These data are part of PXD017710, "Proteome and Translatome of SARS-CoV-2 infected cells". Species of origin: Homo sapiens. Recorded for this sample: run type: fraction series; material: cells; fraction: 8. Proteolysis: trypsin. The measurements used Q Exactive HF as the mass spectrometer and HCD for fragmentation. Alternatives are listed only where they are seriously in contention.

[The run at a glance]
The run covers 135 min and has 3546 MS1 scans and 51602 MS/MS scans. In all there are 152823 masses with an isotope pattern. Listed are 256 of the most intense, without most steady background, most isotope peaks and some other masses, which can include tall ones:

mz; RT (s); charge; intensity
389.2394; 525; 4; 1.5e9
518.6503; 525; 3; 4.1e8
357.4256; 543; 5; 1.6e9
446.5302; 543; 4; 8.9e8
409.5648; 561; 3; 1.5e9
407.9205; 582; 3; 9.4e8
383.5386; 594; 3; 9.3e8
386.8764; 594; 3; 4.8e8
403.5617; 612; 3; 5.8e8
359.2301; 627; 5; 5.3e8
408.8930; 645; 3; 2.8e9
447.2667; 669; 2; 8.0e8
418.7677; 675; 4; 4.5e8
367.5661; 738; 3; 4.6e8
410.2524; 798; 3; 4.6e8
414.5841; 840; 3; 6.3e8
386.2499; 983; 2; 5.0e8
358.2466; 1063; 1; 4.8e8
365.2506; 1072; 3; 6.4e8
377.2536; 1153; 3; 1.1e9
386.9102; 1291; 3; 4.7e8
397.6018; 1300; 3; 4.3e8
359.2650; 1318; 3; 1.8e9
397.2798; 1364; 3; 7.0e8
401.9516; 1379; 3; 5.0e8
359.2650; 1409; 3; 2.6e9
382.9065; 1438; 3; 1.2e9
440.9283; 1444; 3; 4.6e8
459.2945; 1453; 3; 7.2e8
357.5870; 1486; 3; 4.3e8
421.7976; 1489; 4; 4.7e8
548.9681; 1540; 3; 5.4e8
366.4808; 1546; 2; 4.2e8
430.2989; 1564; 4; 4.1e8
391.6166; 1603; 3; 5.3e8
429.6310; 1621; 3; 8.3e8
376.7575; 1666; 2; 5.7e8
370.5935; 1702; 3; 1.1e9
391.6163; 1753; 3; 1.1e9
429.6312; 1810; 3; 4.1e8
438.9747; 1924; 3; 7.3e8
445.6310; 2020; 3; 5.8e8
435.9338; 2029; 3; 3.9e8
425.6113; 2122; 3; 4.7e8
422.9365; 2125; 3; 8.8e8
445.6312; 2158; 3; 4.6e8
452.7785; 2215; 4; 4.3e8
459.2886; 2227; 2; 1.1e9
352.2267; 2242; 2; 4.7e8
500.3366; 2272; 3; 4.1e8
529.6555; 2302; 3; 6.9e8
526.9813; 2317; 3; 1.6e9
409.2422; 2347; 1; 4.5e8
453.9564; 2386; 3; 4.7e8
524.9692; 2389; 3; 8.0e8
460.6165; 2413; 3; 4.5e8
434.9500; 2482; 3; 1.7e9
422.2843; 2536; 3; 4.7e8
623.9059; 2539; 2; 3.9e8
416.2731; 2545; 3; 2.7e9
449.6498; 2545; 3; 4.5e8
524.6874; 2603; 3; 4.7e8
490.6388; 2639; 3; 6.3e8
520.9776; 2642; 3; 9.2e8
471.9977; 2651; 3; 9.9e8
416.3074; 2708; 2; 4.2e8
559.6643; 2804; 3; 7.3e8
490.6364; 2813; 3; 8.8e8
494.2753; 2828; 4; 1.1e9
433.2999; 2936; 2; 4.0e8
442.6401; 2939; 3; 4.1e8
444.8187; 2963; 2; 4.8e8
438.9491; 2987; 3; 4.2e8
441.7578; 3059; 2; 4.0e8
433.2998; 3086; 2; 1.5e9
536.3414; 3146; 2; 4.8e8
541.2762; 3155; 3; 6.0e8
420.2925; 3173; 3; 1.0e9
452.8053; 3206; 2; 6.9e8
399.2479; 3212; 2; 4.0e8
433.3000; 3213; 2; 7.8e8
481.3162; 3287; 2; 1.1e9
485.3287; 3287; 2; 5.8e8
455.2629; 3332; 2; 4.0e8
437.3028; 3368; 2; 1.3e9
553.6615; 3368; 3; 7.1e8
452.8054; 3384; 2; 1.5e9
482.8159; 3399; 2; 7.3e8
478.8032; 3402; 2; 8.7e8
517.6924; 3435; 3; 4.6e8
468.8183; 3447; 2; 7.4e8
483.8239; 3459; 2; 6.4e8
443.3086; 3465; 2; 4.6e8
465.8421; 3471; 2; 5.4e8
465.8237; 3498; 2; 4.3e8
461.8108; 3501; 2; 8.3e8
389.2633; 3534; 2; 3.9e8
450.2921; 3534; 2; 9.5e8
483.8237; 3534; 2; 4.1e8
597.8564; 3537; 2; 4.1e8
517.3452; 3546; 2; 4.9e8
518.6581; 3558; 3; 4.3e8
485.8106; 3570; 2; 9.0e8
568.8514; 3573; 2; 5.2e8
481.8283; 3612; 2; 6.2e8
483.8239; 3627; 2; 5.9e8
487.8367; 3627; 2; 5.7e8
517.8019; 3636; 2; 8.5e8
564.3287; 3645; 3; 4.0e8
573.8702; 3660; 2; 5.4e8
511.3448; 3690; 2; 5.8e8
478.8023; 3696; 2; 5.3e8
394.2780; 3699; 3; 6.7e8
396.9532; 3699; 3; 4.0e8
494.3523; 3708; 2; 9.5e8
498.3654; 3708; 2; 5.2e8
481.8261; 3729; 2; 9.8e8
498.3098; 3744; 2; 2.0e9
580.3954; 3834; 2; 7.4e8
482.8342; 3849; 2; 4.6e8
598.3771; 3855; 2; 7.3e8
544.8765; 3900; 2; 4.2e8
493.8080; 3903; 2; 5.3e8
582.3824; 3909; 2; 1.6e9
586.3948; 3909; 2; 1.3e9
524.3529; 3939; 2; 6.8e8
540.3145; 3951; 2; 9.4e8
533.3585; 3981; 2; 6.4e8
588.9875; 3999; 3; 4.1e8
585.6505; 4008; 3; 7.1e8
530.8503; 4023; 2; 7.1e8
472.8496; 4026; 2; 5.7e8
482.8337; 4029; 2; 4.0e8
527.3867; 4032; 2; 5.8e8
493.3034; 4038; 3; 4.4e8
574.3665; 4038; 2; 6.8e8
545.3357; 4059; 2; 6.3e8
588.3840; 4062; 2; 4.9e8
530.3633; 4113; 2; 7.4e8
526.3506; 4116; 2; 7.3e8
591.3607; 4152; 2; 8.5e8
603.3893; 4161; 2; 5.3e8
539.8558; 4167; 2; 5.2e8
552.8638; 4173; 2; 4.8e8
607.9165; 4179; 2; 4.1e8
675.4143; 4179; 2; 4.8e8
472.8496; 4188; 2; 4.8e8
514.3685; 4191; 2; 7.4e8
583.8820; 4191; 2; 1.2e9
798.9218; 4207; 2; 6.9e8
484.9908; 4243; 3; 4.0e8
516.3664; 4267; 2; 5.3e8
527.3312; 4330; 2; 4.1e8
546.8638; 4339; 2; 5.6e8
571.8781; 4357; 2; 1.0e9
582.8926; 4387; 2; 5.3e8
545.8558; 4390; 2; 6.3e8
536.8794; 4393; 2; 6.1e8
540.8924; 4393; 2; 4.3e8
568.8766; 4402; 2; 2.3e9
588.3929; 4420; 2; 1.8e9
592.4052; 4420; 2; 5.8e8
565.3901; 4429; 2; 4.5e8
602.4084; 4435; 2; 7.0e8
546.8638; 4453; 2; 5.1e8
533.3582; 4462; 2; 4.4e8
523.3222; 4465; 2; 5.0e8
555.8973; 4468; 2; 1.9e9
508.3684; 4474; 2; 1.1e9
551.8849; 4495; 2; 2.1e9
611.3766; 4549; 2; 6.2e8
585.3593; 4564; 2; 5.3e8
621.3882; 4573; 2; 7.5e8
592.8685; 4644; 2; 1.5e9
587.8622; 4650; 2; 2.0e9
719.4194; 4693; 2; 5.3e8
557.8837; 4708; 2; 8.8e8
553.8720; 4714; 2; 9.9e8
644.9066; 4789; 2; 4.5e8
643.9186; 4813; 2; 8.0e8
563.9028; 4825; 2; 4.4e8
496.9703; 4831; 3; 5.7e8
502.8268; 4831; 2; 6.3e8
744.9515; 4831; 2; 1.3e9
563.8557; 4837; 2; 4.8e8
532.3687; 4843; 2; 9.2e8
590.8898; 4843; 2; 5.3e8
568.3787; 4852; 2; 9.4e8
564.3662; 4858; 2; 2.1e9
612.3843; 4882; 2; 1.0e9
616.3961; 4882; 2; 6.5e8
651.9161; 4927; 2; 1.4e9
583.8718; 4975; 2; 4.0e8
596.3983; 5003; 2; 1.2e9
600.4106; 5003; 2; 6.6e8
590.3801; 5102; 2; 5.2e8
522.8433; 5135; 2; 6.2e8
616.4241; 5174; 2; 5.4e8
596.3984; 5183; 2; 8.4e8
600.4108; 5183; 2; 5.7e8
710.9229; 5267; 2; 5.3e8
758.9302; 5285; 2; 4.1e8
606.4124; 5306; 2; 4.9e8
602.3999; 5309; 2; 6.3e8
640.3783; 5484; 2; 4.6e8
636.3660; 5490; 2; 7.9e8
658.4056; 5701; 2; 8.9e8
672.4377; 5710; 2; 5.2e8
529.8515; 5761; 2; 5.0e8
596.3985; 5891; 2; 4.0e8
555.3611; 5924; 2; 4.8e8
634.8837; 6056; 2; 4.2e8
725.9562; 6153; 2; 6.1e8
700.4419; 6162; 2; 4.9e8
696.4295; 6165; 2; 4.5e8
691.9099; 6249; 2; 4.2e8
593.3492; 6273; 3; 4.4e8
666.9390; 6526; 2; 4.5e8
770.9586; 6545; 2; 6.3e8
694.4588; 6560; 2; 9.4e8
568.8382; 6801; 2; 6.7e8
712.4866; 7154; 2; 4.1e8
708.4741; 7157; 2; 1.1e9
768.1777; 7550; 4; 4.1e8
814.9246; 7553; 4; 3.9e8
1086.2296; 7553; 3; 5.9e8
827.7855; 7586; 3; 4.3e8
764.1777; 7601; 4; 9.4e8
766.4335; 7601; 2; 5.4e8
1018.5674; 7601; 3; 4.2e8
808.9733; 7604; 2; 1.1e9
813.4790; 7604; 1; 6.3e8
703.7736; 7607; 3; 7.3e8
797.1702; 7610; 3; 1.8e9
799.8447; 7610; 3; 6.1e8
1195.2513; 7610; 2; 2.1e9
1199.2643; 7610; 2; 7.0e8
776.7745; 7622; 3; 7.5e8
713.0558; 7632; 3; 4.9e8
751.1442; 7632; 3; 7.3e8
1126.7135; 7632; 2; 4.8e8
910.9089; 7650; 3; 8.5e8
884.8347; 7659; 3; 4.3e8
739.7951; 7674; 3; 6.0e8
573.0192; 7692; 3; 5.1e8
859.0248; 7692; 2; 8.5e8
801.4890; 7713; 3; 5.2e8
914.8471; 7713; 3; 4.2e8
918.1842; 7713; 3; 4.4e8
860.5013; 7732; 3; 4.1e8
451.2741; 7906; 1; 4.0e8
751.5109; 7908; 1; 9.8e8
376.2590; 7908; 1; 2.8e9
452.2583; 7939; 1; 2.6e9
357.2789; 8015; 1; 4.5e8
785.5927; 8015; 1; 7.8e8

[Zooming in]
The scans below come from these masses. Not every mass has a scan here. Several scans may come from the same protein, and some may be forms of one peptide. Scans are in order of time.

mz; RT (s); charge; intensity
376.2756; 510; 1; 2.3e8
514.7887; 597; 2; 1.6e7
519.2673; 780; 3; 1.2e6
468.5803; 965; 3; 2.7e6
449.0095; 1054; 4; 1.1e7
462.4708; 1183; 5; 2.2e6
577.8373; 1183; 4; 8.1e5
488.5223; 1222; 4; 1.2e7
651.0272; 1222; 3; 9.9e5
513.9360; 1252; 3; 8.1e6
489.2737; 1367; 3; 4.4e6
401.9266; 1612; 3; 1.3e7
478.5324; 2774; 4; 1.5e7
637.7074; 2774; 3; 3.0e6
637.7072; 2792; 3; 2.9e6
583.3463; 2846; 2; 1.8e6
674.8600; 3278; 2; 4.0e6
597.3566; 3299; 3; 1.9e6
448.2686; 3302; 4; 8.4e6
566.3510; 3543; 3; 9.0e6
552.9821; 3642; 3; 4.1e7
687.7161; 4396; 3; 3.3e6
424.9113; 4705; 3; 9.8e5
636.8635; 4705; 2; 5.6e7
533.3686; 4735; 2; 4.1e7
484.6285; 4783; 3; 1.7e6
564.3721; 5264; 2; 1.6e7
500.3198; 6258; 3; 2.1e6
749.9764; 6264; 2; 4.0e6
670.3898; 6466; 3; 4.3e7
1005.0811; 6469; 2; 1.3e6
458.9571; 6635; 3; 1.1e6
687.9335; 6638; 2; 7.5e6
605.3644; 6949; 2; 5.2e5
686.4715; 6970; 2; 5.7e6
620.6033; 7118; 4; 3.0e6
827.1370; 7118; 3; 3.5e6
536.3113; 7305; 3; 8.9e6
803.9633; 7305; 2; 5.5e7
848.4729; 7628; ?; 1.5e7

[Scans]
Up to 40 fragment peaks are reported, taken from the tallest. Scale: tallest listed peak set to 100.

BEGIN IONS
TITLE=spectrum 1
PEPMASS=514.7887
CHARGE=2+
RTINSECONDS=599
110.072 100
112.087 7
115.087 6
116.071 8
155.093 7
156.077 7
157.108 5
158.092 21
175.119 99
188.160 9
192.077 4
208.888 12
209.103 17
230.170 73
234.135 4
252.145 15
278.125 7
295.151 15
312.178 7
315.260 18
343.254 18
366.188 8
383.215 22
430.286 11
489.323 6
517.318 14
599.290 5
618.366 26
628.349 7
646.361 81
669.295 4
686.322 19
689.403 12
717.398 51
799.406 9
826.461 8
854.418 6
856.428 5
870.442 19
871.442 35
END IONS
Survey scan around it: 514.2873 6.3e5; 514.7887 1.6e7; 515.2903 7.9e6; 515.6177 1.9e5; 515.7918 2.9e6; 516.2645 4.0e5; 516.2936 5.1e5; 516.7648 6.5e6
Peak labels: imm H = 110.072; y1+ = 175.119; b4+ = 646.361; whole tag = 230.170; b5+ = 717.398; a4+ = 618.366; y3+ = 383.215; y1-NH3+ = 158.092; y6+ = 686.322; b1+ = 343.254; a1+ = 315.260; AH internal = 209.103; y2-NH3+ = 295.151; b3+ = 517.318; a5+ = 689.403; b2+ = 430.286; y3-NH3+ = 366.188; y2+ = 312.178; b4-H2O+ = 628.349; imm R-NH3 = 112.087; a3+ = 489.323; y5+ = 599.290; y1-H2O+ = 157.108; y6-NH3+ = 669.295
Likeliest peptide: (tmt)-ISSEAHR (0.99)

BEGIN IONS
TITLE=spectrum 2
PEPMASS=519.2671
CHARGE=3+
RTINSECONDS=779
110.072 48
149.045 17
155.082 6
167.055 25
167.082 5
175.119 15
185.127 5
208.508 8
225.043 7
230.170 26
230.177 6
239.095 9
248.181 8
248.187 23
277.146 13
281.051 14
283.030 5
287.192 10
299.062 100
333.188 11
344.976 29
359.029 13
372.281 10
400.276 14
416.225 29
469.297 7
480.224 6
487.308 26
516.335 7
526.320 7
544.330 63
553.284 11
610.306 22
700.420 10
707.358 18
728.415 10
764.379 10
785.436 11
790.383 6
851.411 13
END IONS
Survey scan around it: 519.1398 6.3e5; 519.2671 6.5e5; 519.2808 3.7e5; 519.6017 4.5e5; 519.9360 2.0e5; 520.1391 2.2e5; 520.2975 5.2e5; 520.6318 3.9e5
Peak labels: b4+ = 544.330; imm H = 110.072; y4-CH4SO+ = 416.225; whole tag = 230.170; b3+ = 487.308; y6-CH4SO+ = 610.306; y7-CH4SO+ = 707.358; y1+ = 175.119; b2+ = 400.276; y9-CH4SO+ = 851.411; y3+ = 333.188; y5-CH4SO+ = 553.284; b7+ = 785.436; b1+ = 287.192; a6+ = 700.420; a2+ = 372.281; b6+ = 728.415; y8-CH4SO+ = 764.379; b4-H2O+ = 526.320; b3-H2O+ = 469.297; a4+ = 516.335; y4+ = 480.224
Likeliest peptide: (tmt)-GLSGPSGPGHM(ox)ASR (0.99)

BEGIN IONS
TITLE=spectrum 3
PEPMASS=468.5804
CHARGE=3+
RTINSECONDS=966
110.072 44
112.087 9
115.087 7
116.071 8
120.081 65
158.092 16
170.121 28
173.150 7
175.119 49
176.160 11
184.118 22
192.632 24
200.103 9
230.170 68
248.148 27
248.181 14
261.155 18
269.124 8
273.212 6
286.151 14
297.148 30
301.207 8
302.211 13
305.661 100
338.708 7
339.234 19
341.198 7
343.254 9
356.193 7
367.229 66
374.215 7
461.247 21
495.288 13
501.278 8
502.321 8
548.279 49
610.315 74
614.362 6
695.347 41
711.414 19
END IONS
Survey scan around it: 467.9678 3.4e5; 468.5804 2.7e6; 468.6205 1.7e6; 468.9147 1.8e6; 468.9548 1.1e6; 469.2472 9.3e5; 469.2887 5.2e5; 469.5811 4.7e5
Peak labels: b3++ = 305.661; b3+ = 610.315; whole tag = 230.170; b1+ = 367.229; imm F = 120.081; y1+ = 175.119; y5+ = 548.279; imm H = 110.072; y6+ = 695.347; b3-NH3++ = 297.148; b2++ = 248.148; b1++ = 184.118; y4+ = 461.247; a1+ = 339.234; y1-NH3+ = 158.092; y2-NH3+ = 286.151; b2+ = 495.288; AQ internal = 200.103; imm R-NH3 = 112.087; y3+ = 374.215
Likeliest peptide: (tmt)-HQDVFSSAQR (0.99)

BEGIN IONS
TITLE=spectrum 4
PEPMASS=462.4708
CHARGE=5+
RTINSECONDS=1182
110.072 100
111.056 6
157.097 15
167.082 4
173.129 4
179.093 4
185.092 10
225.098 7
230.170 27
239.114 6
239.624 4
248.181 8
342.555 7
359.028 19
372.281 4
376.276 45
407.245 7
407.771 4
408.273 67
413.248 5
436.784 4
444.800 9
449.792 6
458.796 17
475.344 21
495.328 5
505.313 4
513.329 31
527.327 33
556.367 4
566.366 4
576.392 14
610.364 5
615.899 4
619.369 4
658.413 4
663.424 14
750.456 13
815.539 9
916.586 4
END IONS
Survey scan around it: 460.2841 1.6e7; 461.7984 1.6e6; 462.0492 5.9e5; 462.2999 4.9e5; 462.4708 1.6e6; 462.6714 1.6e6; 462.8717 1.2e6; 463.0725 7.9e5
Peak labels: imm H = 110.072; b3++ = 408.273; y1+ = 376.276; b5++ = 527.327; whole tag = 230.170; y2+ = 475.344; b4++ = 458.796; PS-CO internal = 157.097; y4+ = 663.424; y3+ = 576.392; y5+ = 750.456; PS internal = 185.092; b3+ = 815.539; SH internal = 225.098; b4-H2O++ = 449.792; TH internal = 239.114; b7-H2O++ = 610.364; b7+++ = 413.248; b4+ = 916.586; PS-H2O internal = 167.082; b7++ = 619.369
Likeliest peptide: (tmt)-K(tmt)IDTHPSPSHSSTVK(tmt) (0.99)

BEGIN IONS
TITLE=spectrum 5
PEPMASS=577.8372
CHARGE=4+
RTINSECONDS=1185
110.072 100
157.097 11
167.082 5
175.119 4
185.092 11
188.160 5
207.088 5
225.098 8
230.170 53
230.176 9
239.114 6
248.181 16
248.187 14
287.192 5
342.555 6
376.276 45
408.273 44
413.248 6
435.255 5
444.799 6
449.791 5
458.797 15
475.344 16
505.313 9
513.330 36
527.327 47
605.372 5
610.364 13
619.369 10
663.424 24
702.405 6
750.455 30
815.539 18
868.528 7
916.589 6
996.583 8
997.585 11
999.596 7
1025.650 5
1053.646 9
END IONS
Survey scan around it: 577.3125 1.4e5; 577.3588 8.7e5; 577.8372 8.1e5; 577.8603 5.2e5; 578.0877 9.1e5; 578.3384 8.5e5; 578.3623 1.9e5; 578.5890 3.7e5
The same neutral mass as scan 4, at another charge and at about the same time. Recurring here: that scan's b4++, b5++, b7++, b7+++, y1+, y2+, y4+ and y5+.
Peak labels: imm H = 110.072; whole tag = 230.170; b5++ = 527.327; y1+ = 376.276; b3++ = 408.273; y5+ = 750.455; y4+ = 663.424; b3+ = 815.539; y2+ = 475.344; b4++ = 458.797; b7-H2O++ = 610.364; PS internal = 185.092; PS-CO internal = 157.097; b7++ = 619.369; b5+ = 1053.646; SH internal = 225.098; b4+ = 916.589; b7+++ = 413.248; TH internal = 239.114; b9-H2O++ = 702.405; b4-H2O++ = 449.791; PS-H2O internal = 167.082; SH-H2O internal = 207.088; y6-H2O++ = 435.255; a5+ = 1025.650
Likeliest peptide: (tmt)-K(tmt)IDTHPSPSHSSTVK(tmt) (0.99)

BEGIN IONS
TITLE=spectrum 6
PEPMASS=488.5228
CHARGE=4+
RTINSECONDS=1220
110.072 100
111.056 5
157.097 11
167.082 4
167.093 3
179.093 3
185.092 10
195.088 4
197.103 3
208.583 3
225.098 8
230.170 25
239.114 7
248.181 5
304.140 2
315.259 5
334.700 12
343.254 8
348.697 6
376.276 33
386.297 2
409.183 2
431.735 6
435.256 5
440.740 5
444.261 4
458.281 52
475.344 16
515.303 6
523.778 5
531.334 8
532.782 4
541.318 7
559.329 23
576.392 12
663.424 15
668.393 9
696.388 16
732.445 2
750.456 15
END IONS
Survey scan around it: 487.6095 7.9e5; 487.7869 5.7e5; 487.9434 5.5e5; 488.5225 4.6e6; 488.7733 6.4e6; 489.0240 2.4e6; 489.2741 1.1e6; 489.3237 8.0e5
Against scan 4, this peptide measures about 357.26 Da lighter. Shared peaks include that scan's y1+, y2+, y3+, y4+ and y5+. Shifted by that mass, divided by the ion's charge: that scan's b3+ to 458.281 (b2+ here), b4+ to 559.329 (b3+ here), b5++ to 348.697 (b4++ here), b7++ to 440.740 (b6++ here).
Peak labels: imm H = 110.072; b2+ = 458.281; y1+ = 376.276; whole tag = 230.170; b3+ = 559.329; b4+ = 696.388; y2+ = 475.344; y4+ = 663.424; y5+ = 750.456; y3+ = 576.392; PS-CO internal = 157.097; PS internal = 185.092; a4+ = 668.393; SH internal = 225.098; b1+ = 343.254; a3+ = 531.334; b3-H2O+ = 541.318; TH internal = 239.114; b6-H2O++ = 431.735; b4++ = 348.697; b6++ = 440.740; a1+ = 315.259; y6-H2O++ = 435.256; b8-H2O++ = 523.778; PS-H2O internal = 167.082; y6++ = 444.261; b8++ = 532.782; SH-CO internal = 197.103; y5-H2O+ = 732.445; SPSH internal = 409.183
Likeliest peptide: (tmt)-IDTHPSPSHSSTVK(tmt) (0.99)

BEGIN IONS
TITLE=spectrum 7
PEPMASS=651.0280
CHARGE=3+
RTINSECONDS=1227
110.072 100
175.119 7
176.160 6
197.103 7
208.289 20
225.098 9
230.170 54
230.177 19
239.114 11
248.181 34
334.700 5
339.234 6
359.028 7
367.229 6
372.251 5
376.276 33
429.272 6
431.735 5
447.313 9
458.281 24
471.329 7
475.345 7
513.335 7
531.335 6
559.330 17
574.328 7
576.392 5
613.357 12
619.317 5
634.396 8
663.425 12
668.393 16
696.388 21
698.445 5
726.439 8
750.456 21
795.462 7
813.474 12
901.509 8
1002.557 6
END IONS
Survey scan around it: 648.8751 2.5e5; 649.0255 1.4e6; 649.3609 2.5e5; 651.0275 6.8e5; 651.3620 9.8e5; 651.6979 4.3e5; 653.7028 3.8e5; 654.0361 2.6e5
The same neutral mass as scan 6, at another charge and at about the same time. Shared peaks include that scan's b2+, b3+, b4+, y1+, y2+, y3+, y4+ and y5+.
Peak labels: imm H = 110.072; whole tag = 230.170; y1+ = 376.276; b2+ = 458.281; y5+ = 750.456; b4+ = 696.388; b3+ = 559.330; a4+ = 668.393; y4+ = 663.425; TH internal = 239.114; SH internal = 225.098; y2+ = 475.345; SH-CO internal = 197.103; a3+ = 531.335; y3+ = 576.392; b6-H2O++ = 431.735
Likeliest peptide: (tmt)-IDTHPSPSHSSTVK(tmt) (0.99)

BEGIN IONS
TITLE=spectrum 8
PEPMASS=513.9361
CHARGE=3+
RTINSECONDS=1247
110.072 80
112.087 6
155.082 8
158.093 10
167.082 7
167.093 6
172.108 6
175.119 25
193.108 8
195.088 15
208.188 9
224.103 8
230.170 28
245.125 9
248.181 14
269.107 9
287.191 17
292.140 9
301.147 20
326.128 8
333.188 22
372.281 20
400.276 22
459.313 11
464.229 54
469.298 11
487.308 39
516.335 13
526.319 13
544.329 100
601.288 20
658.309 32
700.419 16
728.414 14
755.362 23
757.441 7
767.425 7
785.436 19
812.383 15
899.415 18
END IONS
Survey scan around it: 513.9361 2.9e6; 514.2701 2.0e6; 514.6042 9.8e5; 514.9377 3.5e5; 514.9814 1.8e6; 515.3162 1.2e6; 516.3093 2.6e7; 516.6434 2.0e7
Compared with scan 2, the neutral mass is about 15.99 Da lighter. Recurring here: that scan's b1+, b2+, b3+, b4+, b6+, b7+, y1+ and y3+. Moved by the same mass: that scan's y4+ to 464.229.
Peak labels: b4+ = 544.329; imm H = 110.072; y4+ = 464.229; b3+ = 487.308; y6+ = 658.309; whole tag = 230.170; y1+ = 175.119; y7+ = 755.362; y3+ = 333.188; b2+ = 400.276; y5++ = 301.147; y5+ = 601.288; a2+ = 372.281; b7+ = 785.436; y9+ = 899.415; b1+ = 287.191; a6+ = 700.419; y8+ = 812.383; GH internal = 195.088; b6+ = 728.414; a4+ = 516.335; b4-H2O+ = 526.319; b3-H2O+ = 469.298; a3+ = 459.313; y1-NH3+ = 158.093; HM internal = 269.107; y2-NH3+ = 245.125; y5-H2O++ = 292.140; GP internal = 155.082; y4-NH3++ = 224.103; GHM internal = 326.128; a7+ = 757.441; b7-H2O+ = 767.425; GH-CO internal = 167.093; imm R-NH3 = 112.087
Likeliest peptide: (tmt)-GLSGPSGPGHMASR (0.99)

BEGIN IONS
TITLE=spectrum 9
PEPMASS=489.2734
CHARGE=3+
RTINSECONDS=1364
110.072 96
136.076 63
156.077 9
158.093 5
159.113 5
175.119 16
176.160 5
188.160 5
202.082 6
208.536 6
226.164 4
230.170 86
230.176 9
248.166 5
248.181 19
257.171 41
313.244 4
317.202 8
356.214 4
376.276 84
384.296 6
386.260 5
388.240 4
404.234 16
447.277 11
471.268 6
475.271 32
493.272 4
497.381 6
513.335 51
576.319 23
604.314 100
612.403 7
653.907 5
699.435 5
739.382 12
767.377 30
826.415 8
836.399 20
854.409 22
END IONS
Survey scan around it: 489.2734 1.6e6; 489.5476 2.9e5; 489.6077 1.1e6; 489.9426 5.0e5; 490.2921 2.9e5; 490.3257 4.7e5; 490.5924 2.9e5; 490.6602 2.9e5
Peak labels: b4+ = 604.314; imm H = 110.072; whole tag = 230.170; y1+ = 376.276; imm Y = 136.076; y2+ = 513.335; y2++ = 257.171; b3+ = 475.271; b5+ = 767.377; a4+ = 576.319; b6+ = 854.409; b6-H2O+ = 836.399; b2+ = 404.234; a5+ = 739.382; a3+ = 447.277; b1+ = 317.202; a6+ = 826.415; y3+ = 612.403; y4+ = 699.435
Likeliest peptide: (tmt)-SSAEYSVHK(tmt) (0.99)

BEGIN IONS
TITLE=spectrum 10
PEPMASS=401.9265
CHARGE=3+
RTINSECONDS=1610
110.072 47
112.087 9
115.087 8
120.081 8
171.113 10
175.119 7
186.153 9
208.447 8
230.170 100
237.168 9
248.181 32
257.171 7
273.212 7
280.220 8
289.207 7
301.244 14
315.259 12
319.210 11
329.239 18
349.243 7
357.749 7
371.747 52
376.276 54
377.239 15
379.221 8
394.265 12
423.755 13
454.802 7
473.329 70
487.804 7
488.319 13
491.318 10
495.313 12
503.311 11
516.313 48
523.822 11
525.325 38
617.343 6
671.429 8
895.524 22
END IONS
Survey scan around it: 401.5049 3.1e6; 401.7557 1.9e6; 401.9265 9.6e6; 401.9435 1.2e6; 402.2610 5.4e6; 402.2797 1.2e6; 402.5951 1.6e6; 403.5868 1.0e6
Peak labels: no ion series assigned
Likeliest peptide: none found

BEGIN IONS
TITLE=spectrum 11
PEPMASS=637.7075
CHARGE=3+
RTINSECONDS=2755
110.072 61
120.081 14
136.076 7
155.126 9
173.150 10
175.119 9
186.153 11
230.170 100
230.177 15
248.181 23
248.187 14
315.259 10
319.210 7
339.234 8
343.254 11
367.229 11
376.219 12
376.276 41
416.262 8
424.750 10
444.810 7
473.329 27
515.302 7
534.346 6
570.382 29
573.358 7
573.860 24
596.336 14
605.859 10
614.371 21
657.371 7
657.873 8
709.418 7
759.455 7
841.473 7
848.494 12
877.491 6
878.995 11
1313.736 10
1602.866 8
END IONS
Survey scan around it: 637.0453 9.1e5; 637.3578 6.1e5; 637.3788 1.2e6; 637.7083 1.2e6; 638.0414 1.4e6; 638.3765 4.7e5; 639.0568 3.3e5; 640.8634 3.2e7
Peak labels: whole tag = 230.170; imm H = 110.072; y1+ = 376.276; y3+ = 570.382; y2+ = 473.329; b3+ = 596.336; imm F = 120.081; y5+ = 848.494; b1+ = 367.229; y5++ = 424.750; a1+ = 339.234; b4+ = 709.418
Likeliest peptide: (tmt)-HTQIRPTMFPPK(tmt) (0.99)

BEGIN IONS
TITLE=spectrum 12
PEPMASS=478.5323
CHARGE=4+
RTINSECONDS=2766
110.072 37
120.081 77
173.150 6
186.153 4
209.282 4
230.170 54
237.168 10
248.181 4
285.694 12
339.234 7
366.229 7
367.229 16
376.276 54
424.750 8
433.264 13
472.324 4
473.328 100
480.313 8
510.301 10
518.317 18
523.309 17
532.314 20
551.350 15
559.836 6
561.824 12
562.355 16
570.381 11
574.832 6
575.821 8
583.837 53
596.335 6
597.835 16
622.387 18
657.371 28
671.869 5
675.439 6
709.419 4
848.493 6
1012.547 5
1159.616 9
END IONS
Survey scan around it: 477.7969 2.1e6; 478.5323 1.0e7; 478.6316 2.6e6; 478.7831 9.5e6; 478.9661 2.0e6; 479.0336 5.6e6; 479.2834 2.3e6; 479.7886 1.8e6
The same neutral mass as scan 11, at another charge and at about the same time. Recurring here: scan 11's b1+, b3+, b4+, y1+, y2+, y3+, y5+ and y5++.
Peak labels: y2+ = 473.328; imm F = 120.081; whole tag = 230.170; y1+ = 376.276; imm H = 110.072; b7++ = 532.314; b7-H2O++ = 523.309; b1+ = 367.229; b8++ = 597.835; b5++ = 433.264; y3++ = 285.694; y3+ = 570.381; y2++ = 237.168; y5++ = 424.750; a1+ = 339.234; y5+ = 848.493; b3+ = 596.335; b4+ = 709.419
Likeliest peptide: (tmt)-HTQIRPTMFPPK(tmt) (0.99)

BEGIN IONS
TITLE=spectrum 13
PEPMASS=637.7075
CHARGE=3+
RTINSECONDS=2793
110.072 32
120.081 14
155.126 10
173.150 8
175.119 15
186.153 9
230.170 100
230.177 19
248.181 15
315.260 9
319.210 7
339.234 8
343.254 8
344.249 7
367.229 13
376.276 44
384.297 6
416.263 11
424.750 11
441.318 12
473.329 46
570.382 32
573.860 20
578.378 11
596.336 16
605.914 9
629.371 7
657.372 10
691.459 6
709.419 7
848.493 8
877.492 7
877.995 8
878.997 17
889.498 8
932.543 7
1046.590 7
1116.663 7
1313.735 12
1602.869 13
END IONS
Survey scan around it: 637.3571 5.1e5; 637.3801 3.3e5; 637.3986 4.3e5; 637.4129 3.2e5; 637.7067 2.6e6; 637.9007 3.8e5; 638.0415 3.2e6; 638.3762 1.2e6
The same precursor as scan 11. Shared peaks include that scan's b1+, b3+, b4+, y1+, y2+, y3+, y5+ and y5++.
Peak labels: whole tag = 230.170; y2+ = 473.329; y1+ = 376.276; y3+ = 570.382; imm H = 110.072; b3+ = 596.336; imm F = 120.081; b1+ = 367.229; y5++ = 424.750; a1+ = 339.234; y5+ = 848.493; b4+ = 709.419; y7+ = 1046.590
Likeliest peptide: (tmt)-HTQIRPTMFPPK(tmt) (0.99)

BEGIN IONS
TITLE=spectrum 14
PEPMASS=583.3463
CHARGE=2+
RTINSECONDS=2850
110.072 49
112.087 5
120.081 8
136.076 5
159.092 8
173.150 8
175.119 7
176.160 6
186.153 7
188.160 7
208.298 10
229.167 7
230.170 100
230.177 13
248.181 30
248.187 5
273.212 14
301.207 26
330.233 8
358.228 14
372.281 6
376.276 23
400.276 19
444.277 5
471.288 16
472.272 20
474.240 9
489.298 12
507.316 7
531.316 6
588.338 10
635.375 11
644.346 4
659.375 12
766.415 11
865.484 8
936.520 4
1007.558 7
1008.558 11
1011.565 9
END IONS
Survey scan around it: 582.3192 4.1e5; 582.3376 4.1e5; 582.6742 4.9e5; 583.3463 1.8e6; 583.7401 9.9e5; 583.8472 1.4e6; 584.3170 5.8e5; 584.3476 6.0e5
Peak labels: whole tag = 230.170; b1+ = 301.207; y1+ = 376.276; b2+ = 400.276; a1+ = 273.212; b5+ = 659.375; y4+ = 635.375; y5+ = 766.415; b4+ = 588.338; y6+ = 865.484; y2+ = 507.316; b3+ = 531.316; a2+ = 372.281
Likeliest peptide: (tmt)-AVMGAMK(tmt) (0.99)

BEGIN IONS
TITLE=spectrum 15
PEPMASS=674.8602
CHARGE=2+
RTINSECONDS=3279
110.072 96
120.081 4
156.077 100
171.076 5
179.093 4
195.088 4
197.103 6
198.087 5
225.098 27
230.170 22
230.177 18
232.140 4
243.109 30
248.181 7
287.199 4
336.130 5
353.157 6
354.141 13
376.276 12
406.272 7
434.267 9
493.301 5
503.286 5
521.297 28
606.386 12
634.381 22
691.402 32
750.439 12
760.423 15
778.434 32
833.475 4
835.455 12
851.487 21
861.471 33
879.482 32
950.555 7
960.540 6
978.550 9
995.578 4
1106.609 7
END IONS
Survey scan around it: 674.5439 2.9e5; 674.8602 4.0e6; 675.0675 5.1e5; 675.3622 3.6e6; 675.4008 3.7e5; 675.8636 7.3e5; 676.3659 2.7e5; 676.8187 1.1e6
Peak labels: y1+ = 156.077; imm H = 110.072; b7-H2O+ = 861.471; b7+ = 879.482; b6+ = 778.434; b5+ = 691.402; y2+ = 243.109; b3+ = 521.297; y2-H2O+ = 225.098; whole tag = 230.170; b4+ = 634.381; a7+ = 851.487; b6-H2O+ = 760.423; y3-NH3+ = 354.141; a6+ = 750.439; a4+ = 606.386; b8+ = 978.550; b2+ = 434.267; b9+ = 1106.609; a2+ = 406.272; a8+ = 950.555; b8-H2O+ = 960.540; y3-H2O+ = 353.157; a3+ = 493.301; b3-H2O+ = 503.286; imm F = 120.081
Likeliest peptide: (tmt)-GFSLGSTVQSH (0.99)

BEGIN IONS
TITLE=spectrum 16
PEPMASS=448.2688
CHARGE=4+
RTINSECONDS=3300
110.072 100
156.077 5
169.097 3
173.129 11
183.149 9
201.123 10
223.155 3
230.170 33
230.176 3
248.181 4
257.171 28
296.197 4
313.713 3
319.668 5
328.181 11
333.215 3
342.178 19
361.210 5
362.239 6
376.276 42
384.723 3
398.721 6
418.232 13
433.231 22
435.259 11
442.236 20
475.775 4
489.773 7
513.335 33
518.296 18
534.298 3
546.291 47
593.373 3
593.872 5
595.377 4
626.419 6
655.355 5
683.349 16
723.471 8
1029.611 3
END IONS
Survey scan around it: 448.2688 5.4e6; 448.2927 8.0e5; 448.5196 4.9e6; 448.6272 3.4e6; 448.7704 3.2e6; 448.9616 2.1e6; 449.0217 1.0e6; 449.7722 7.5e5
Peak labels: imm H = 110.072; b3+ = 546.291; y1+ = 376.276; whole tag = 230.170; y2+ = 513.335; y2++ = 257.171; b6-H2O++ = 433.231; b6++ = 442.236; b4++ = 342.178; a3+ = 518.296; b4+ = 683.349; b2+ = 418.232; IS-CO internal = 173.129; IS internal = 201.123; y4+ = 723.471; b7-H2O++ = 489.773; b5++ = 398.721; y4++ = 362.239; y3+ = 626.419; a4+ = 655.355; b1+ = 361.210; AP internal = 169.097; y3++ = 313.713; b8++ = 534.298; a1+ = 333.215
Likeliest peptide: (tmt)-MGQHISLAPIHK(tmt) (0.99)

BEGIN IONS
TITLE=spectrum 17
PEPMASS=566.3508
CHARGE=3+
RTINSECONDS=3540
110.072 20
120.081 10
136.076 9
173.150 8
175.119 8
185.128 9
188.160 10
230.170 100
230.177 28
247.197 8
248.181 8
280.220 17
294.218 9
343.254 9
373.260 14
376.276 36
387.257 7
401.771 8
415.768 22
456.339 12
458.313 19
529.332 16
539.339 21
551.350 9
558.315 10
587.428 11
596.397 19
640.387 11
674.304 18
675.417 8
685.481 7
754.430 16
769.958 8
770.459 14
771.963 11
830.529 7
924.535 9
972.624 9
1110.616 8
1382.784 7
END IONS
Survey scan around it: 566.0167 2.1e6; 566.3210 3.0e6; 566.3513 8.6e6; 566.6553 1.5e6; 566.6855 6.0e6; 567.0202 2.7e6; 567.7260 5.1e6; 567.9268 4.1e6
Peak labels: whole tag = 230.170; y1+ = 376.276; b3++ = 415.768; y2+ = 539.339; y4+ = 754.430; b5++ = 529.332; b1+ = 587.428; y3+ = 640.387; y6+ = 924.535; b1++ = 294.218; imm Y = 136.076; y7+ = 1110.616; b2++ = 387.257; b3+ = 830.529
Likeliest peptide: (tmt)-K(tmt)WGINTYK(tmt) (0.99)

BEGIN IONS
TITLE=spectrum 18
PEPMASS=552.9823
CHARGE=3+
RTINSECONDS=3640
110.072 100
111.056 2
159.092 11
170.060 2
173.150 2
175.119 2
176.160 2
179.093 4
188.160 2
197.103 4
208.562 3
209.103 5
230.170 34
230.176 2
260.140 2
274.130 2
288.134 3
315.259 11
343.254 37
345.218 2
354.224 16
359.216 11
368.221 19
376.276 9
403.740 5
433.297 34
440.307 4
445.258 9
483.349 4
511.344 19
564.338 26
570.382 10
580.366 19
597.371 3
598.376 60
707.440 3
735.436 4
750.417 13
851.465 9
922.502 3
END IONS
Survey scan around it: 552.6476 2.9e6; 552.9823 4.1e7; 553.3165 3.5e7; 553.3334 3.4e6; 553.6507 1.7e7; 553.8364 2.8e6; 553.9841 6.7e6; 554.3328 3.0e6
Peak labels: imm H = 110.072; b4+ = 598.376; b1+ = 343.254; y2+ = 433.297; whole tag = 230.170; y3+ = 564.338; b4-H2O+ = 580.366; b3+ = 511.344; b5++ = 368.221; y4+ = 750.417; a1+ = 315.259; imm W = 159.092; b5-H2O++ = 359.216; a4+ = 570.382; y5+ = 851.465; y1+ = 376.276; b7-H2O++ = 445.258; b6++ = 403.740; HA internal = 209.103; a3+ = 483.349; b5+ = 735.436; b2+ = 440.307; a5+ = 707.440; y6+ = 922.502; TW internal = 288.134; TW-CO internal = 260.140
Likeliest peptide: (tmt)-LPASHATWMGK(tmt) (0.99)

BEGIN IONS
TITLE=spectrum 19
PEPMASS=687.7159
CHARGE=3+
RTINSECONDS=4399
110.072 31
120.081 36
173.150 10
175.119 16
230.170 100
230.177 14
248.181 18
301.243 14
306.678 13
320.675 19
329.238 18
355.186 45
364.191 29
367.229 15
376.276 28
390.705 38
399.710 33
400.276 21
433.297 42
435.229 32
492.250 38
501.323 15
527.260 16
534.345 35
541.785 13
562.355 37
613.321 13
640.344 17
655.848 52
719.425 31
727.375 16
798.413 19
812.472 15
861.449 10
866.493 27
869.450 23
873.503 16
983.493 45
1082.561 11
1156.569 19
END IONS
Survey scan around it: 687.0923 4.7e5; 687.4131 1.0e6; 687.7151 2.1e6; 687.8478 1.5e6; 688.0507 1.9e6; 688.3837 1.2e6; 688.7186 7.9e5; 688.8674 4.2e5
Peak labels: whole tag = 230.170; b4-H2O++ = 355.186; b7+ = 983.493; y2+ = 433.297; b5-H2O++ = 390.705; b7++ = 492.250; imm F = 120.081; y3+ = 534.345; b5++ = 399.710; b6++ = 435.229; imm H = 110.072; y5+ = 719.425; b4++ = 364.191; y1+ = 376.276; y6+ = 866.493; b6+ = 869.450; b3++ = 320.675; b5+ = 798.413; b3+ = 640.344; b2+ = 527.260; b4+ = 727.375; b1+ = 367.229; b8++ = 541.785; b8+ = 1082.561
Likeliest peptide: (tmt)-HC(cam)LSAANVIFGQTGK(tmt) (0.99)

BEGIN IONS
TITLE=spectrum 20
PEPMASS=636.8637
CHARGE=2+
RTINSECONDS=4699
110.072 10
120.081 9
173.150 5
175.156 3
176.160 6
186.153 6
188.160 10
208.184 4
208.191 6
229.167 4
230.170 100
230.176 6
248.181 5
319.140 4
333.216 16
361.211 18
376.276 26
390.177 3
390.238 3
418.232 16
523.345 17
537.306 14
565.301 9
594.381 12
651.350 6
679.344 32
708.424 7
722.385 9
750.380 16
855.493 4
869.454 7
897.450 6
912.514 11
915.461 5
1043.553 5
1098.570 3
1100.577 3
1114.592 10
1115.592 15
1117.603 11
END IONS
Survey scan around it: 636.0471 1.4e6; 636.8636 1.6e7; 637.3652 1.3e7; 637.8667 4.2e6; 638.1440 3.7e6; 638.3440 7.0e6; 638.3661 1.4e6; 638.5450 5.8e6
Peak labels: whole tag = 230.170; b4+ = 679.344; y1+ = 376.276; b1+ = 361.211; y2+ = 523.345; b2+ = 418.232; b5+ = 750.380; a1+ = 333.216; a3+ = 537.306; y3+ = 594.381; y6+ = 912.514; b3+ = 565.301; a5+ = 722.385; imm F = 120.081; y4+ = 708.424; a6+ = 869.454; a4+ = 651.350; b6+ = 897.450; GFN internal = 319.140; y5+ = 855.493; GFNA internal = 390.177; a2+ = 390.238
Likeliest peptide: (tmt)-MGFNAFK(tmt) (0.99)

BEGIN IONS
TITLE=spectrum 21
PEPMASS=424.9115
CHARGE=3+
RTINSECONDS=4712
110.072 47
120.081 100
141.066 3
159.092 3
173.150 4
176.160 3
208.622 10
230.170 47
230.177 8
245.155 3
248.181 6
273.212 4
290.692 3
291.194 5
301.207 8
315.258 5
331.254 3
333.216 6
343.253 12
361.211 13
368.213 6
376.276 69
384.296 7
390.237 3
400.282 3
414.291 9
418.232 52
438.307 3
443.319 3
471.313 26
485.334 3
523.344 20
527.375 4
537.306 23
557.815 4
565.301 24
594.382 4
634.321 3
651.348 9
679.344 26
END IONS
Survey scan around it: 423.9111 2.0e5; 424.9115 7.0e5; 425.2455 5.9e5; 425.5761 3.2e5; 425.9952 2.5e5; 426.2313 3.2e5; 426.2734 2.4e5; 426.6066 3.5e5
The same neutral mass as scan 20, in a different charge state and at about the same time. The peaks in common include that scan's b1+, b2+, b3+, b4+, y1+, y2+ and y3+.
Peak labels: imm F = 120.081; y1+ = 376.276; b2+ = 418.232; whole tag = 230.170; b4+ = 679.344; b3+ = 565.301; a3+ = 537.306; y2+ = 523.344; b1+ = 361.211; a4+ = 651.348; a1+ = 333.216; y3+ = 594.382; a2+ = 390.237
Likeliest peptide: (tmt)-MGFNAFK(tmt) (0.99)

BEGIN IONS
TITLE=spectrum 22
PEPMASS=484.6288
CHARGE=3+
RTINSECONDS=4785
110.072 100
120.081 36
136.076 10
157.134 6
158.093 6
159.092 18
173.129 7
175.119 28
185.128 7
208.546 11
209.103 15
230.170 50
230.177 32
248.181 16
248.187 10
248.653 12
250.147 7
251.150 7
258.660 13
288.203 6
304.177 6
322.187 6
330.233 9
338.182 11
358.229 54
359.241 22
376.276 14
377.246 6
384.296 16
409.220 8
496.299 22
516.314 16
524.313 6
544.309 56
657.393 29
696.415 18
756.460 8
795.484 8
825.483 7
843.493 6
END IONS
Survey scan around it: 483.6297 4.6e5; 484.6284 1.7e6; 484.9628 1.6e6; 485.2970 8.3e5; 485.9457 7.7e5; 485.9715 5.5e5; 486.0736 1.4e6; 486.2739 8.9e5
Peak labels: imm H = 110.072; b2+ = 544.309; b1+ = 358.229; whole tag = 230.170; b3+ = 657.393; y1+ = 175.119; y3+ = 359.241; y4+ = 496.299; y6+ = 696.415; imm W = 159.092; a2+ = 516.314; HA internal = 209.103; y4++ = 248.653; SIH internal = 338.182; a1+ = 330.233; b4+ = 756.460; SIHA internal = 409.220; y7+ = 795.484; AI internal = 185.128; IH internal = 251.150; b5-H2O+ = 825.483; IHA internal = 322.187; b5+ = 843.493; y2+ = 288.203; AI-CO internal = 157.134; y1-NH3+ = 158.093
Likeliest peptide: (tmt)-QWLVSIHAIR (0.99)

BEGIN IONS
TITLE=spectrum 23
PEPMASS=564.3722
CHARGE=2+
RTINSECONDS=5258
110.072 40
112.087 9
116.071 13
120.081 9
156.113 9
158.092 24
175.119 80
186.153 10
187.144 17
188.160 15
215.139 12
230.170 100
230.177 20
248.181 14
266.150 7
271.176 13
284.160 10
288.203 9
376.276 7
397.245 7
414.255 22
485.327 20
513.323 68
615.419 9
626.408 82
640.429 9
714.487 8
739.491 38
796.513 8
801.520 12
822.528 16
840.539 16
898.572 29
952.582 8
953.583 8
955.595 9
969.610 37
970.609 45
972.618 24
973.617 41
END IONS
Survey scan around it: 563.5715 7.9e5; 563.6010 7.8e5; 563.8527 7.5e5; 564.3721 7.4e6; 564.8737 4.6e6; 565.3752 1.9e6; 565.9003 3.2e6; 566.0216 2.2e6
Peak labels: whole tag = 230.170; b4+ = 626.408; y1+ = 175.119; b3+ = 513.323; b5+ = 739.491; y1-NH3+ = 158.092; b2+ = 414.255; a3+ = 485.327; LT-CO internal = 187.144; b6-H2O+ = 822.528; b6+ = 840.539; y2-NH3+ = 271.176; LT internal = 215.139; y7+ = 801.520; y2+ = 288.203; y5+ = 615.419; imm R-NH3 = 112.087; y6+ = 714.487
Likeliest peptide: (tmt)-PSVLLTLR (0.99)

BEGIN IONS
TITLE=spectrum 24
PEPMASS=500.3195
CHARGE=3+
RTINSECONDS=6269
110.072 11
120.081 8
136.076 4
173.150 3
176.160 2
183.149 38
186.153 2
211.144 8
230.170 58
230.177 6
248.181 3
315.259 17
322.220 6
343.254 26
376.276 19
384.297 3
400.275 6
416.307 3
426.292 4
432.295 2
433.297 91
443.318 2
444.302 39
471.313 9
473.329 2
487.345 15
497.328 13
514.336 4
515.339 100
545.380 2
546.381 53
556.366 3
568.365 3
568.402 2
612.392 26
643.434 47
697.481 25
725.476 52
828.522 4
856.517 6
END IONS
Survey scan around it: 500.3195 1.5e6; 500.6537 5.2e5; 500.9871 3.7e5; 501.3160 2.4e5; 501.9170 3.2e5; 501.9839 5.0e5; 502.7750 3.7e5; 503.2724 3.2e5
Peak labels: b3+ = 515.339; y2+ = 433.297; whole tag = 230.170; y3+ = 546.381; b5+ = 725.476; y4+ = 643.434; b2+ = 444.302; PL-CO internal = 183.149; b1+ = 343.254; b4+ = 612.392; a5+ = 697.481; y1+ = 376.276; a1+ = 315.259; a3+ = 487.345; b3-H2O+ = 497.328; PL internal = 211.144; b6+ = 856.517; y4++ = 322.220; b2-H2O+ = 426.292; a6+ = 828.522; a2+ = 416.307
Likeliest peptide: (tmt)-ITAPLMPLGK(tmt) (0.99)

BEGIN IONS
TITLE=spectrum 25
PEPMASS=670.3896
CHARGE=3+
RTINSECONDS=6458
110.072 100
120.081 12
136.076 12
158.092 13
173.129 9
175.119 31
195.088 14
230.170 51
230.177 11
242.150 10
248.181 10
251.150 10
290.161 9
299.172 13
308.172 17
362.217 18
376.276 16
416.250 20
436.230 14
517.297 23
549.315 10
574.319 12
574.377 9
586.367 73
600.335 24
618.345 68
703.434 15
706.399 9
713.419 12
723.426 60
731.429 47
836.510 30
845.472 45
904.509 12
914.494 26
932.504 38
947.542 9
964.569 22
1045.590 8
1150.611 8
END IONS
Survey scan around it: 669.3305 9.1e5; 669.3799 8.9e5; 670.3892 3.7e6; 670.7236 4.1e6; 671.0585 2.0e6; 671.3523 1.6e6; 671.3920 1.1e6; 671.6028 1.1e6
Peak labels: imm H = 110.072; y5+ = 586.367; b3+ = 618.345; y6+ = 723.426; whole tag = 230.170; b4+ = 731.429; b5+ = 845.472; b6+ = 932.504; y1+ = 175.119; y7+ = 836.510; b6-H2O+ = 914.494; b3-H2O+ = 600.335; b2+ = 517.297; y8+ = 964.569; b1+ = 416.250; y6++ = 362.217; LHG internal = 308.172; a4+ = 703.434; HG internal = 195.088; QLHG internal = 436.230; y1-NH3+ = 158.092; GLQ internal = 299.172; b4-H2O+ = 713.419; a6+ = 904.509; LQ internal = 242.150; LH internal = 251.150; y6-NH3+ = 706.399; y8-NH3+ = 947.542; b7+ = 1045.590
Likeliest peptide: (tmt)-WTTLNSLQLHGLQLR (0.99)

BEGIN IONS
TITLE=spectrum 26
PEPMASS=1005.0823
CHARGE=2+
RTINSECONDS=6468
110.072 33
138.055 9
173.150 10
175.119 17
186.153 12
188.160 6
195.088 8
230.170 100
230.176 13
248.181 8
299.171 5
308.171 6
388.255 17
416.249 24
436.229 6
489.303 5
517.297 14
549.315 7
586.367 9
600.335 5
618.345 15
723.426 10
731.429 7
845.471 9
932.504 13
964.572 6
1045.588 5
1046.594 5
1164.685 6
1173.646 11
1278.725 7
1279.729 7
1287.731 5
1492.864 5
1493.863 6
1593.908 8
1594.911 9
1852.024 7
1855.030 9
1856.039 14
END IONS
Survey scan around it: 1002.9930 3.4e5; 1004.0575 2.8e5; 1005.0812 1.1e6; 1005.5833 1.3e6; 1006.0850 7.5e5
Same neutral mass as scan 25, in a different charge state and at about the same time. Recurring here: scan 25's b4+, b5+, b6+, b7+, y1+, y5+, y6+ and y8+.
Peak labels: whole tag = 230.170; imm H = 110.072; b1+ = 416.249; a1+ = 388.255; y1+ = 175.119; b3+ = 618.345; b2+ = 517.297; b6+ = 932.504; b8+ = 1173.646; y6+ = 723.426; y5+ = 586.367; b5+ = 845.471; b12+ isotope = 1594.911; b12+ = 1593.908; HG internal = 195.088; b4+ = 731.429; y11+ isotope = 1279.729; y11+ = 1278.725; y10+ = 1164.685; LHG internal = 308.171; QLHG internal = 436.229; y8+ = 964.572; y13+ isotope = 1493.863; y13+ = 1492.864; b3-H2O+ = 600.335; b7+ isotope = 1046.594; GLQ internal = 299.171; b7+ = 1045.588; a2+ = 489.303
Likeliest peptide: (tmt)-WTTLNSLQLHGLQLR (0.99)

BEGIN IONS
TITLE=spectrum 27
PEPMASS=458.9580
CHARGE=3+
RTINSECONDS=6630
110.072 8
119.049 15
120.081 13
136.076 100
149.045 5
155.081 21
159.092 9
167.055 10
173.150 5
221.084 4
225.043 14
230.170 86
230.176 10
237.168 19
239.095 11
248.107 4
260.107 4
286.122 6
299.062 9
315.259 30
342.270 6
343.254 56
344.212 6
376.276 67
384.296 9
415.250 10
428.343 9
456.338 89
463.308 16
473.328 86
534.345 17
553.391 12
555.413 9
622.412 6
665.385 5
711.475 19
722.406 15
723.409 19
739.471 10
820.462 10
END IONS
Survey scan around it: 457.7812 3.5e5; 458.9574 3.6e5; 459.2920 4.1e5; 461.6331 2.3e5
Peak labels: imm Y = 136.076; b2+ = 456.338; whole tag = 230.170; y2+ = 473.328; y1+ = 376.276; b1+ = 343.254; a1+ = 315.259; a4+ = 711.475; y2++ = 237.168; b3+ = 553.391; b4+ = 739.471; imm W = 159.092; a2+ = 428.343
Likeliest peptide: (tmt)-ILPWYPK(tmt) (0.98)

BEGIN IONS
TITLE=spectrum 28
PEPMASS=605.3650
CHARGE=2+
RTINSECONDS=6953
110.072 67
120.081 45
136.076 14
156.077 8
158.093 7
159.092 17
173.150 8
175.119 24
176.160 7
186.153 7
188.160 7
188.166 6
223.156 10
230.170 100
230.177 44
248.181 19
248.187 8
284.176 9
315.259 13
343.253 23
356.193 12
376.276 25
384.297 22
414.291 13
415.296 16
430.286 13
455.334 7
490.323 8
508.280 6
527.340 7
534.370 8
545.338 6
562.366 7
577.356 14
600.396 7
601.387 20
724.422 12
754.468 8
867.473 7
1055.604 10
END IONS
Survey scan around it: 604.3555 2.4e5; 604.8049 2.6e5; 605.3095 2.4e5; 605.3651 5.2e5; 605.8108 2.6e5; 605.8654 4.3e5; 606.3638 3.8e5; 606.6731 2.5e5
Peak labels: whole tag = 230.170; imm F = 120.081; y1+ = 175.119; b1+ = 343.253; b3+ = 577.356; a1+ = 315.259; y3-NH3+ = 356.193; b4+ = 724.422; b2+ = 490.323; y1-NH3+ = 158.093; y7+ = 867.473
Likeliest peptide: (tmt)-IFSFLPTR (0.98)

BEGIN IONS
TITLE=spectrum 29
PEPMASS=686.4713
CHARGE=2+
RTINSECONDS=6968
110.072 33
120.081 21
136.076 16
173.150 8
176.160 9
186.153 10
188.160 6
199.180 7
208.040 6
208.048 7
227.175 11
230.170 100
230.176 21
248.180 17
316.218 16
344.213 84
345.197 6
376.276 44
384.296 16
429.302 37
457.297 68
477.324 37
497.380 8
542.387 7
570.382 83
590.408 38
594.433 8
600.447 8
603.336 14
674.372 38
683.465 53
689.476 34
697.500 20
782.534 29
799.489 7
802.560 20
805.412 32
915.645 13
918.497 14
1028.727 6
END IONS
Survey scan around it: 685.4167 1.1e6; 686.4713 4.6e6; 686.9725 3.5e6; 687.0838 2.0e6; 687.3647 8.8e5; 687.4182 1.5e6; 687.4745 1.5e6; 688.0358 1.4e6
Peak labels: whole tag = 230.170; b1+ = 344.213; b3+ = 570.382; b2+ = 457.297; b4+ = 683.465; y1+ = 376.276; y3+ = 590.408; a2+ = 429.302; y2+ = 477.324; y4+ = 689.476; b5+ = 782.534; y5+ = 802.560; a1+ = 316.218; y6+ = 915.645; IL internal = 227.175; a3+ = 542.387; IL-CO internal = 199.180; y7+ = 1028.727
Likeliest peptide: (tmt)-NILIVLTK(tmt) (0.99)

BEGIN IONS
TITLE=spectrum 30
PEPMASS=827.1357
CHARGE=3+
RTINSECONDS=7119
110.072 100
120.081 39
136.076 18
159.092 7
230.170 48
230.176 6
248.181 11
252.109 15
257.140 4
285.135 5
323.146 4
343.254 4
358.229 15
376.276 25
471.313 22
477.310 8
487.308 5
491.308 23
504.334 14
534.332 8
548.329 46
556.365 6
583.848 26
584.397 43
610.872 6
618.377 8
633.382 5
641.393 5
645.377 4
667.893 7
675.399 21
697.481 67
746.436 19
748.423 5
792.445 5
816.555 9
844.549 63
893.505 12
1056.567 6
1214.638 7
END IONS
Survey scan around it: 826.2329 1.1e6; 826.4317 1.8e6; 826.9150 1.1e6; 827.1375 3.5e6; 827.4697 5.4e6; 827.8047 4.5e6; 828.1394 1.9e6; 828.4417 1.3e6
Peak labels: imm H = 110.072; b4+ = 697.481; b5+ = 844.549; whole tag = 230.170; b7++ = 548.329; b3+ = 584.397; imm F = 120.081; b8++ = 583.848; y1+ = 376.276; b6++ = 491.308; b2+ = 471.313; y4+ = 675.399; y5+ = 746.436; imm Y = 136.076; HN internal = 252.109; b1+ = 358.229; y2+ = 504.334; y6+ = 893.505; a5+ = 816.555; y3+ = 618.377; b10-H2O++ = 667.893; y9+ = 1214.638; y7+ = 1056.567; FH internal = 285.135; b9++ = 633.382; y2-NH3+ = 487.308; FH-CO internal = 257.140; HNA internal = 323.146
Likeliest peptide: (tmt)-QLLLFHNAVSAYFAGNQK(tmt) (0.99)

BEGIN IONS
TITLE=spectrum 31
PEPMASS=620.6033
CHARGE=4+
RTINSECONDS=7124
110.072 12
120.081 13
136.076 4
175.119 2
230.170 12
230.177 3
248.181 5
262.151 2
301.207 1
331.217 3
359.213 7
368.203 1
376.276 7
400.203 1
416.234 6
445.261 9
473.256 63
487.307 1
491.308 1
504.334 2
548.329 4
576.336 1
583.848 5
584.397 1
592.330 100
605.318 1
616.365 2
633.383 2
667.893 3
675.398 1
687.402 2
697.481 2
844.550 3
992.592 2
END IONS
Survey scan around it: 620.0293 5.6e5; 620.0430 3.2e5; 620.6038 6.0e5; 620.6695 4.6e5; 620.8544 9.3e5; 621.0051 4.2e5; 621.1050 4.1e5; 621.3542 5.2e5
The same neutral mass as scan 30, at another charge and at about the same time. Shared peaks include scan 30's b5+, b6++, b7++, b8++, b9++, y1+, y2+ and y4+.
Peak labels: imm F = 120.081; whole tag = 230.170; imm H = 110.072; y1+ = 376.276; b8++ = 583.848; b7++ = 548.329; imm Y = 136.076; b5+ = 844.550; b10-H2O++ = 667.893; b4+ = 697.481; y2+ = 504.334; b9++ = 633.383; b3+ = 584.397; b6++ = 491.308; y2-NH3+ = 487.307; y4+ = 675.398
Likeliest peptide: (tmt)-QLLLFHNAVSAYFAGNQK(tmt) (0.99)

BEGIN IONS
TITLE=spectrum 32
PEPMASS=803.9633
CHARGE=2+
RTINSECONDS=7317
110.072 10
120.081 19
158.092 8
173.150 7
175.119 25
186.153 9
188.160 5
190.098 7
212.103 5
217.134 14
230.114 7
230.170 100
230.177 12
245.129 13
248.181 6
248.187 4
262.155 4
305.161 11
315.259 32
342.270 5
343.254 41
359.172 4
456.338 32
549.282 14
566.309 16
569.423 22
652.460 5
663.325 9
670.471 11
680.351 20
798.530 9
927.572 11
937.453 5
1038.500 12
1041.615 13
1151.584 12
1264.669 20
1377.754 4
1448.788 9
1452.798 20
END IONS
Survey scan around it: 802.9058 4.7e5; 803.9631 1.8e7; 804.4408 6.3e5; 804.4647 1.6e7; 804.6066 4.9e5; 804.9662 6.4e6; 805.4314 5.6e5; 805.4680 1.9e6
Peak labels: whole tag = 230.170; b1+ = 343.254; a1+ = 315.259; b2+ = 456.338; y1+ = 175.119; b3+ = 569.423; y5+ = 680.351; y10+ = 1264.669; imm F = 120.081; y4+ = 566.309; y4-NH3+ = 549.282; PF-CO internal = 217.134; b7+ = 1041.615; PF internal = 245.129; y9+ = 1151.584; y8+ = 1038.500; b6+ = 927.572; b4+ = 670.471; y2-NH3+ = 305.161; b5+ = 798.530; y5-NH3+ = 663.325; y1-NH3+ = 158.092; TQ internal = 230.114; b4-H2O+ = 652.460; y7+ = 937.453; NP internal = 212.103; NPF internal = 359.172
Likeliest peptide: (tmt)-ILLTQENPFFR (0.99)

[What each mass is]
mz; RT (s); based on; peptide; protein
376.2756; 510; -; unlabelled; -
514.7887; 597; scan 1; (tmt)-ISSEAHR; PEPD
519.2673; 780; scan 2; (tmt)-GLSGPSGPGHM(ox)ASR; SAFB2
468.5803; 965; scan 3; (tmt)-HQDVFSSAQR; LAMC2
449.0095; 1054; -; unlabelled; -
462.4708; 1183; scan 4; (tmt)-K(tmt)IDTHPSPSHSSTVK(tmt); THOC2
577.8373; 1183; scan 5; (tmt)-K(tmt)IDTHPSPSHSSTVK(tmt); THOC2
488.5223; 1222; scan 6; (tmt)-IDTHPSPSHSSTVK(tmt); THOC2
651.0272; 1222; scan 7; (tmt)-IDTHPSPSHSSTVK(tmt); THOC2
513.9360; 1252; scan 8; (tmt)-GLSGPSGPGHMASR; SAFB2
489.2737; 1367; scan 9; (tmt)-SSAEYSVHK(tmt); LAMC2
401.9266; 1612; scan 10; unlabelled; -
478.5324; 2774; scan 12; (tmt)-HTQIRPTMFPPK(tmt); NSUN2
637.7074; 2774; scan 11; (tmt)-HTQIRPTMFPPK(tmt); NSUN2
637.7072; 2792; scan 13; (tmt)-HTQIRPTMFPPK(tmt); NSUN2
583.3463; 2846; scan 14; (tmt)-AVMGAMK(tmt); PEPD
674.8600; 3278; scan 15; (tmt)-GFSLGSTVQSH; GBP1
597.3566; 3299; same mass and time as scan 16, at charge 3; (tmt)-MGQHISLAPIHK(tmt); MNAT1
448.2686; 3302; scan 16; (tmt)-MGQHISLAPIHK(tmt); MNAT1
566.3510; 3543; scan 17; (tmt)-K(tmt)WGINTYK(tmt); ARFIP2
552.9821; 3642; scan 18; (tmt)-LPASHATWMGK(tmt); PEPD
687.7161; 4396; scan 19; (tmt)-HC(cam)LSAANVIFGQTGK(tmt); KIFBP
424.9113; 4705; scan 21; (tmt)-MGFNAFK(tmt); GCA
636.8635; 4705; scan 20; (tmt)-MGFNAFK(tmt); GCA
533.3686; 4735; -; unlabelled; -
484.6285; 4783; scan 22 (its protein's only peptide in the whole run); (tmt)-QWLVSIHAIR; PPM1F (rests on one peptide)
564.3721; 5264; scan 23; (tmt)-PSVLLTLR; PEPD
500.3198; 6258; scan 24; (tmt)-ITAPLMPLGK(tmt); LAMC2
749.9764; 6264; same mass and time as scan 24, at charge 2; (tmt)-ITAPLMPLGK(tmt); LAMC2
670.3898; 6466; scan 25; (tmt)-WTTLNSLQLHGLQLR; NSUN2
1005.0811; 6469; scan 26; (tmt)-WTTLNSLQLHGLQLR; NSUN2
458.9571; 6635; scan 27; (tmt)-ILPWYPK(tmt); THOC2
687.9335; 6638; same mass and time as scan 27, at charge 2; (tmt)-ILPWYPK(tmt); THOC2
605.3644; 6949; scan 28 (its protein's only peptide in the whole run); (tmt)-IFSFLPTR; FBXO46 (rests on one peptide)
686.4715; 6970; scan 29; (tmt)-NILIVLTK(tmt); THOC2
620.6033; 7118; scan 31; (tmt)-QLLLFHNAVSAYFAGNQK(tmt); ARFIP2
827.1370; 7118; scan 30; (tmt)-QLLLFHNAVSAYFAGNQK(tmt); ARFIP2
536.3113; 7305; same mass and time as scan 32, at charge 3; (tmt)-ILLTQENPFFR; NSUN2
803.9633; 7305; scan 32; (tmt)-ILLTQENPFFR; NSUN2
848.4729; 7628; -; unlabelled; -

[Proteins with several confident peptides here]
- Scans 1, 14, 18 and 23: 4 peptides of Xaa-Pro dipeptidase (PEPD, P12955). These scans cover residues 100-110, 141-148, 201-207 and 315-321 of its 493 residues.
- Scans 3, 9 and 24: 3 peptides of Laminin subunit gamma-2 (LAMC2, Q13753). These scans cover residues 198-206, 236-245 and 296-305 of its 1193 residues.
- Scans 4, 5, 6, 7, 27 and 29: 4 peptides of THO complex subunit 2 (THOC2, Q8NI27). These scans cover residues 1122-1136 and 1411-1425 of its 1593 residues.
- Scans 11, 12, 13, 25, 26 and 32: 3 peptides of RNA cytosine C(5)-methyltransferase NSUN2 (NSUN2, Q08J23). These scans cover residues 287-301, 385-396 and 629-639 of its 767 residues.
- Scans 17, 30 and 31: 2 peptides of Arfaptin-2 (ARFIP2, P53365). These scans cover residues 98-105 and 297-314 of its 341 residues.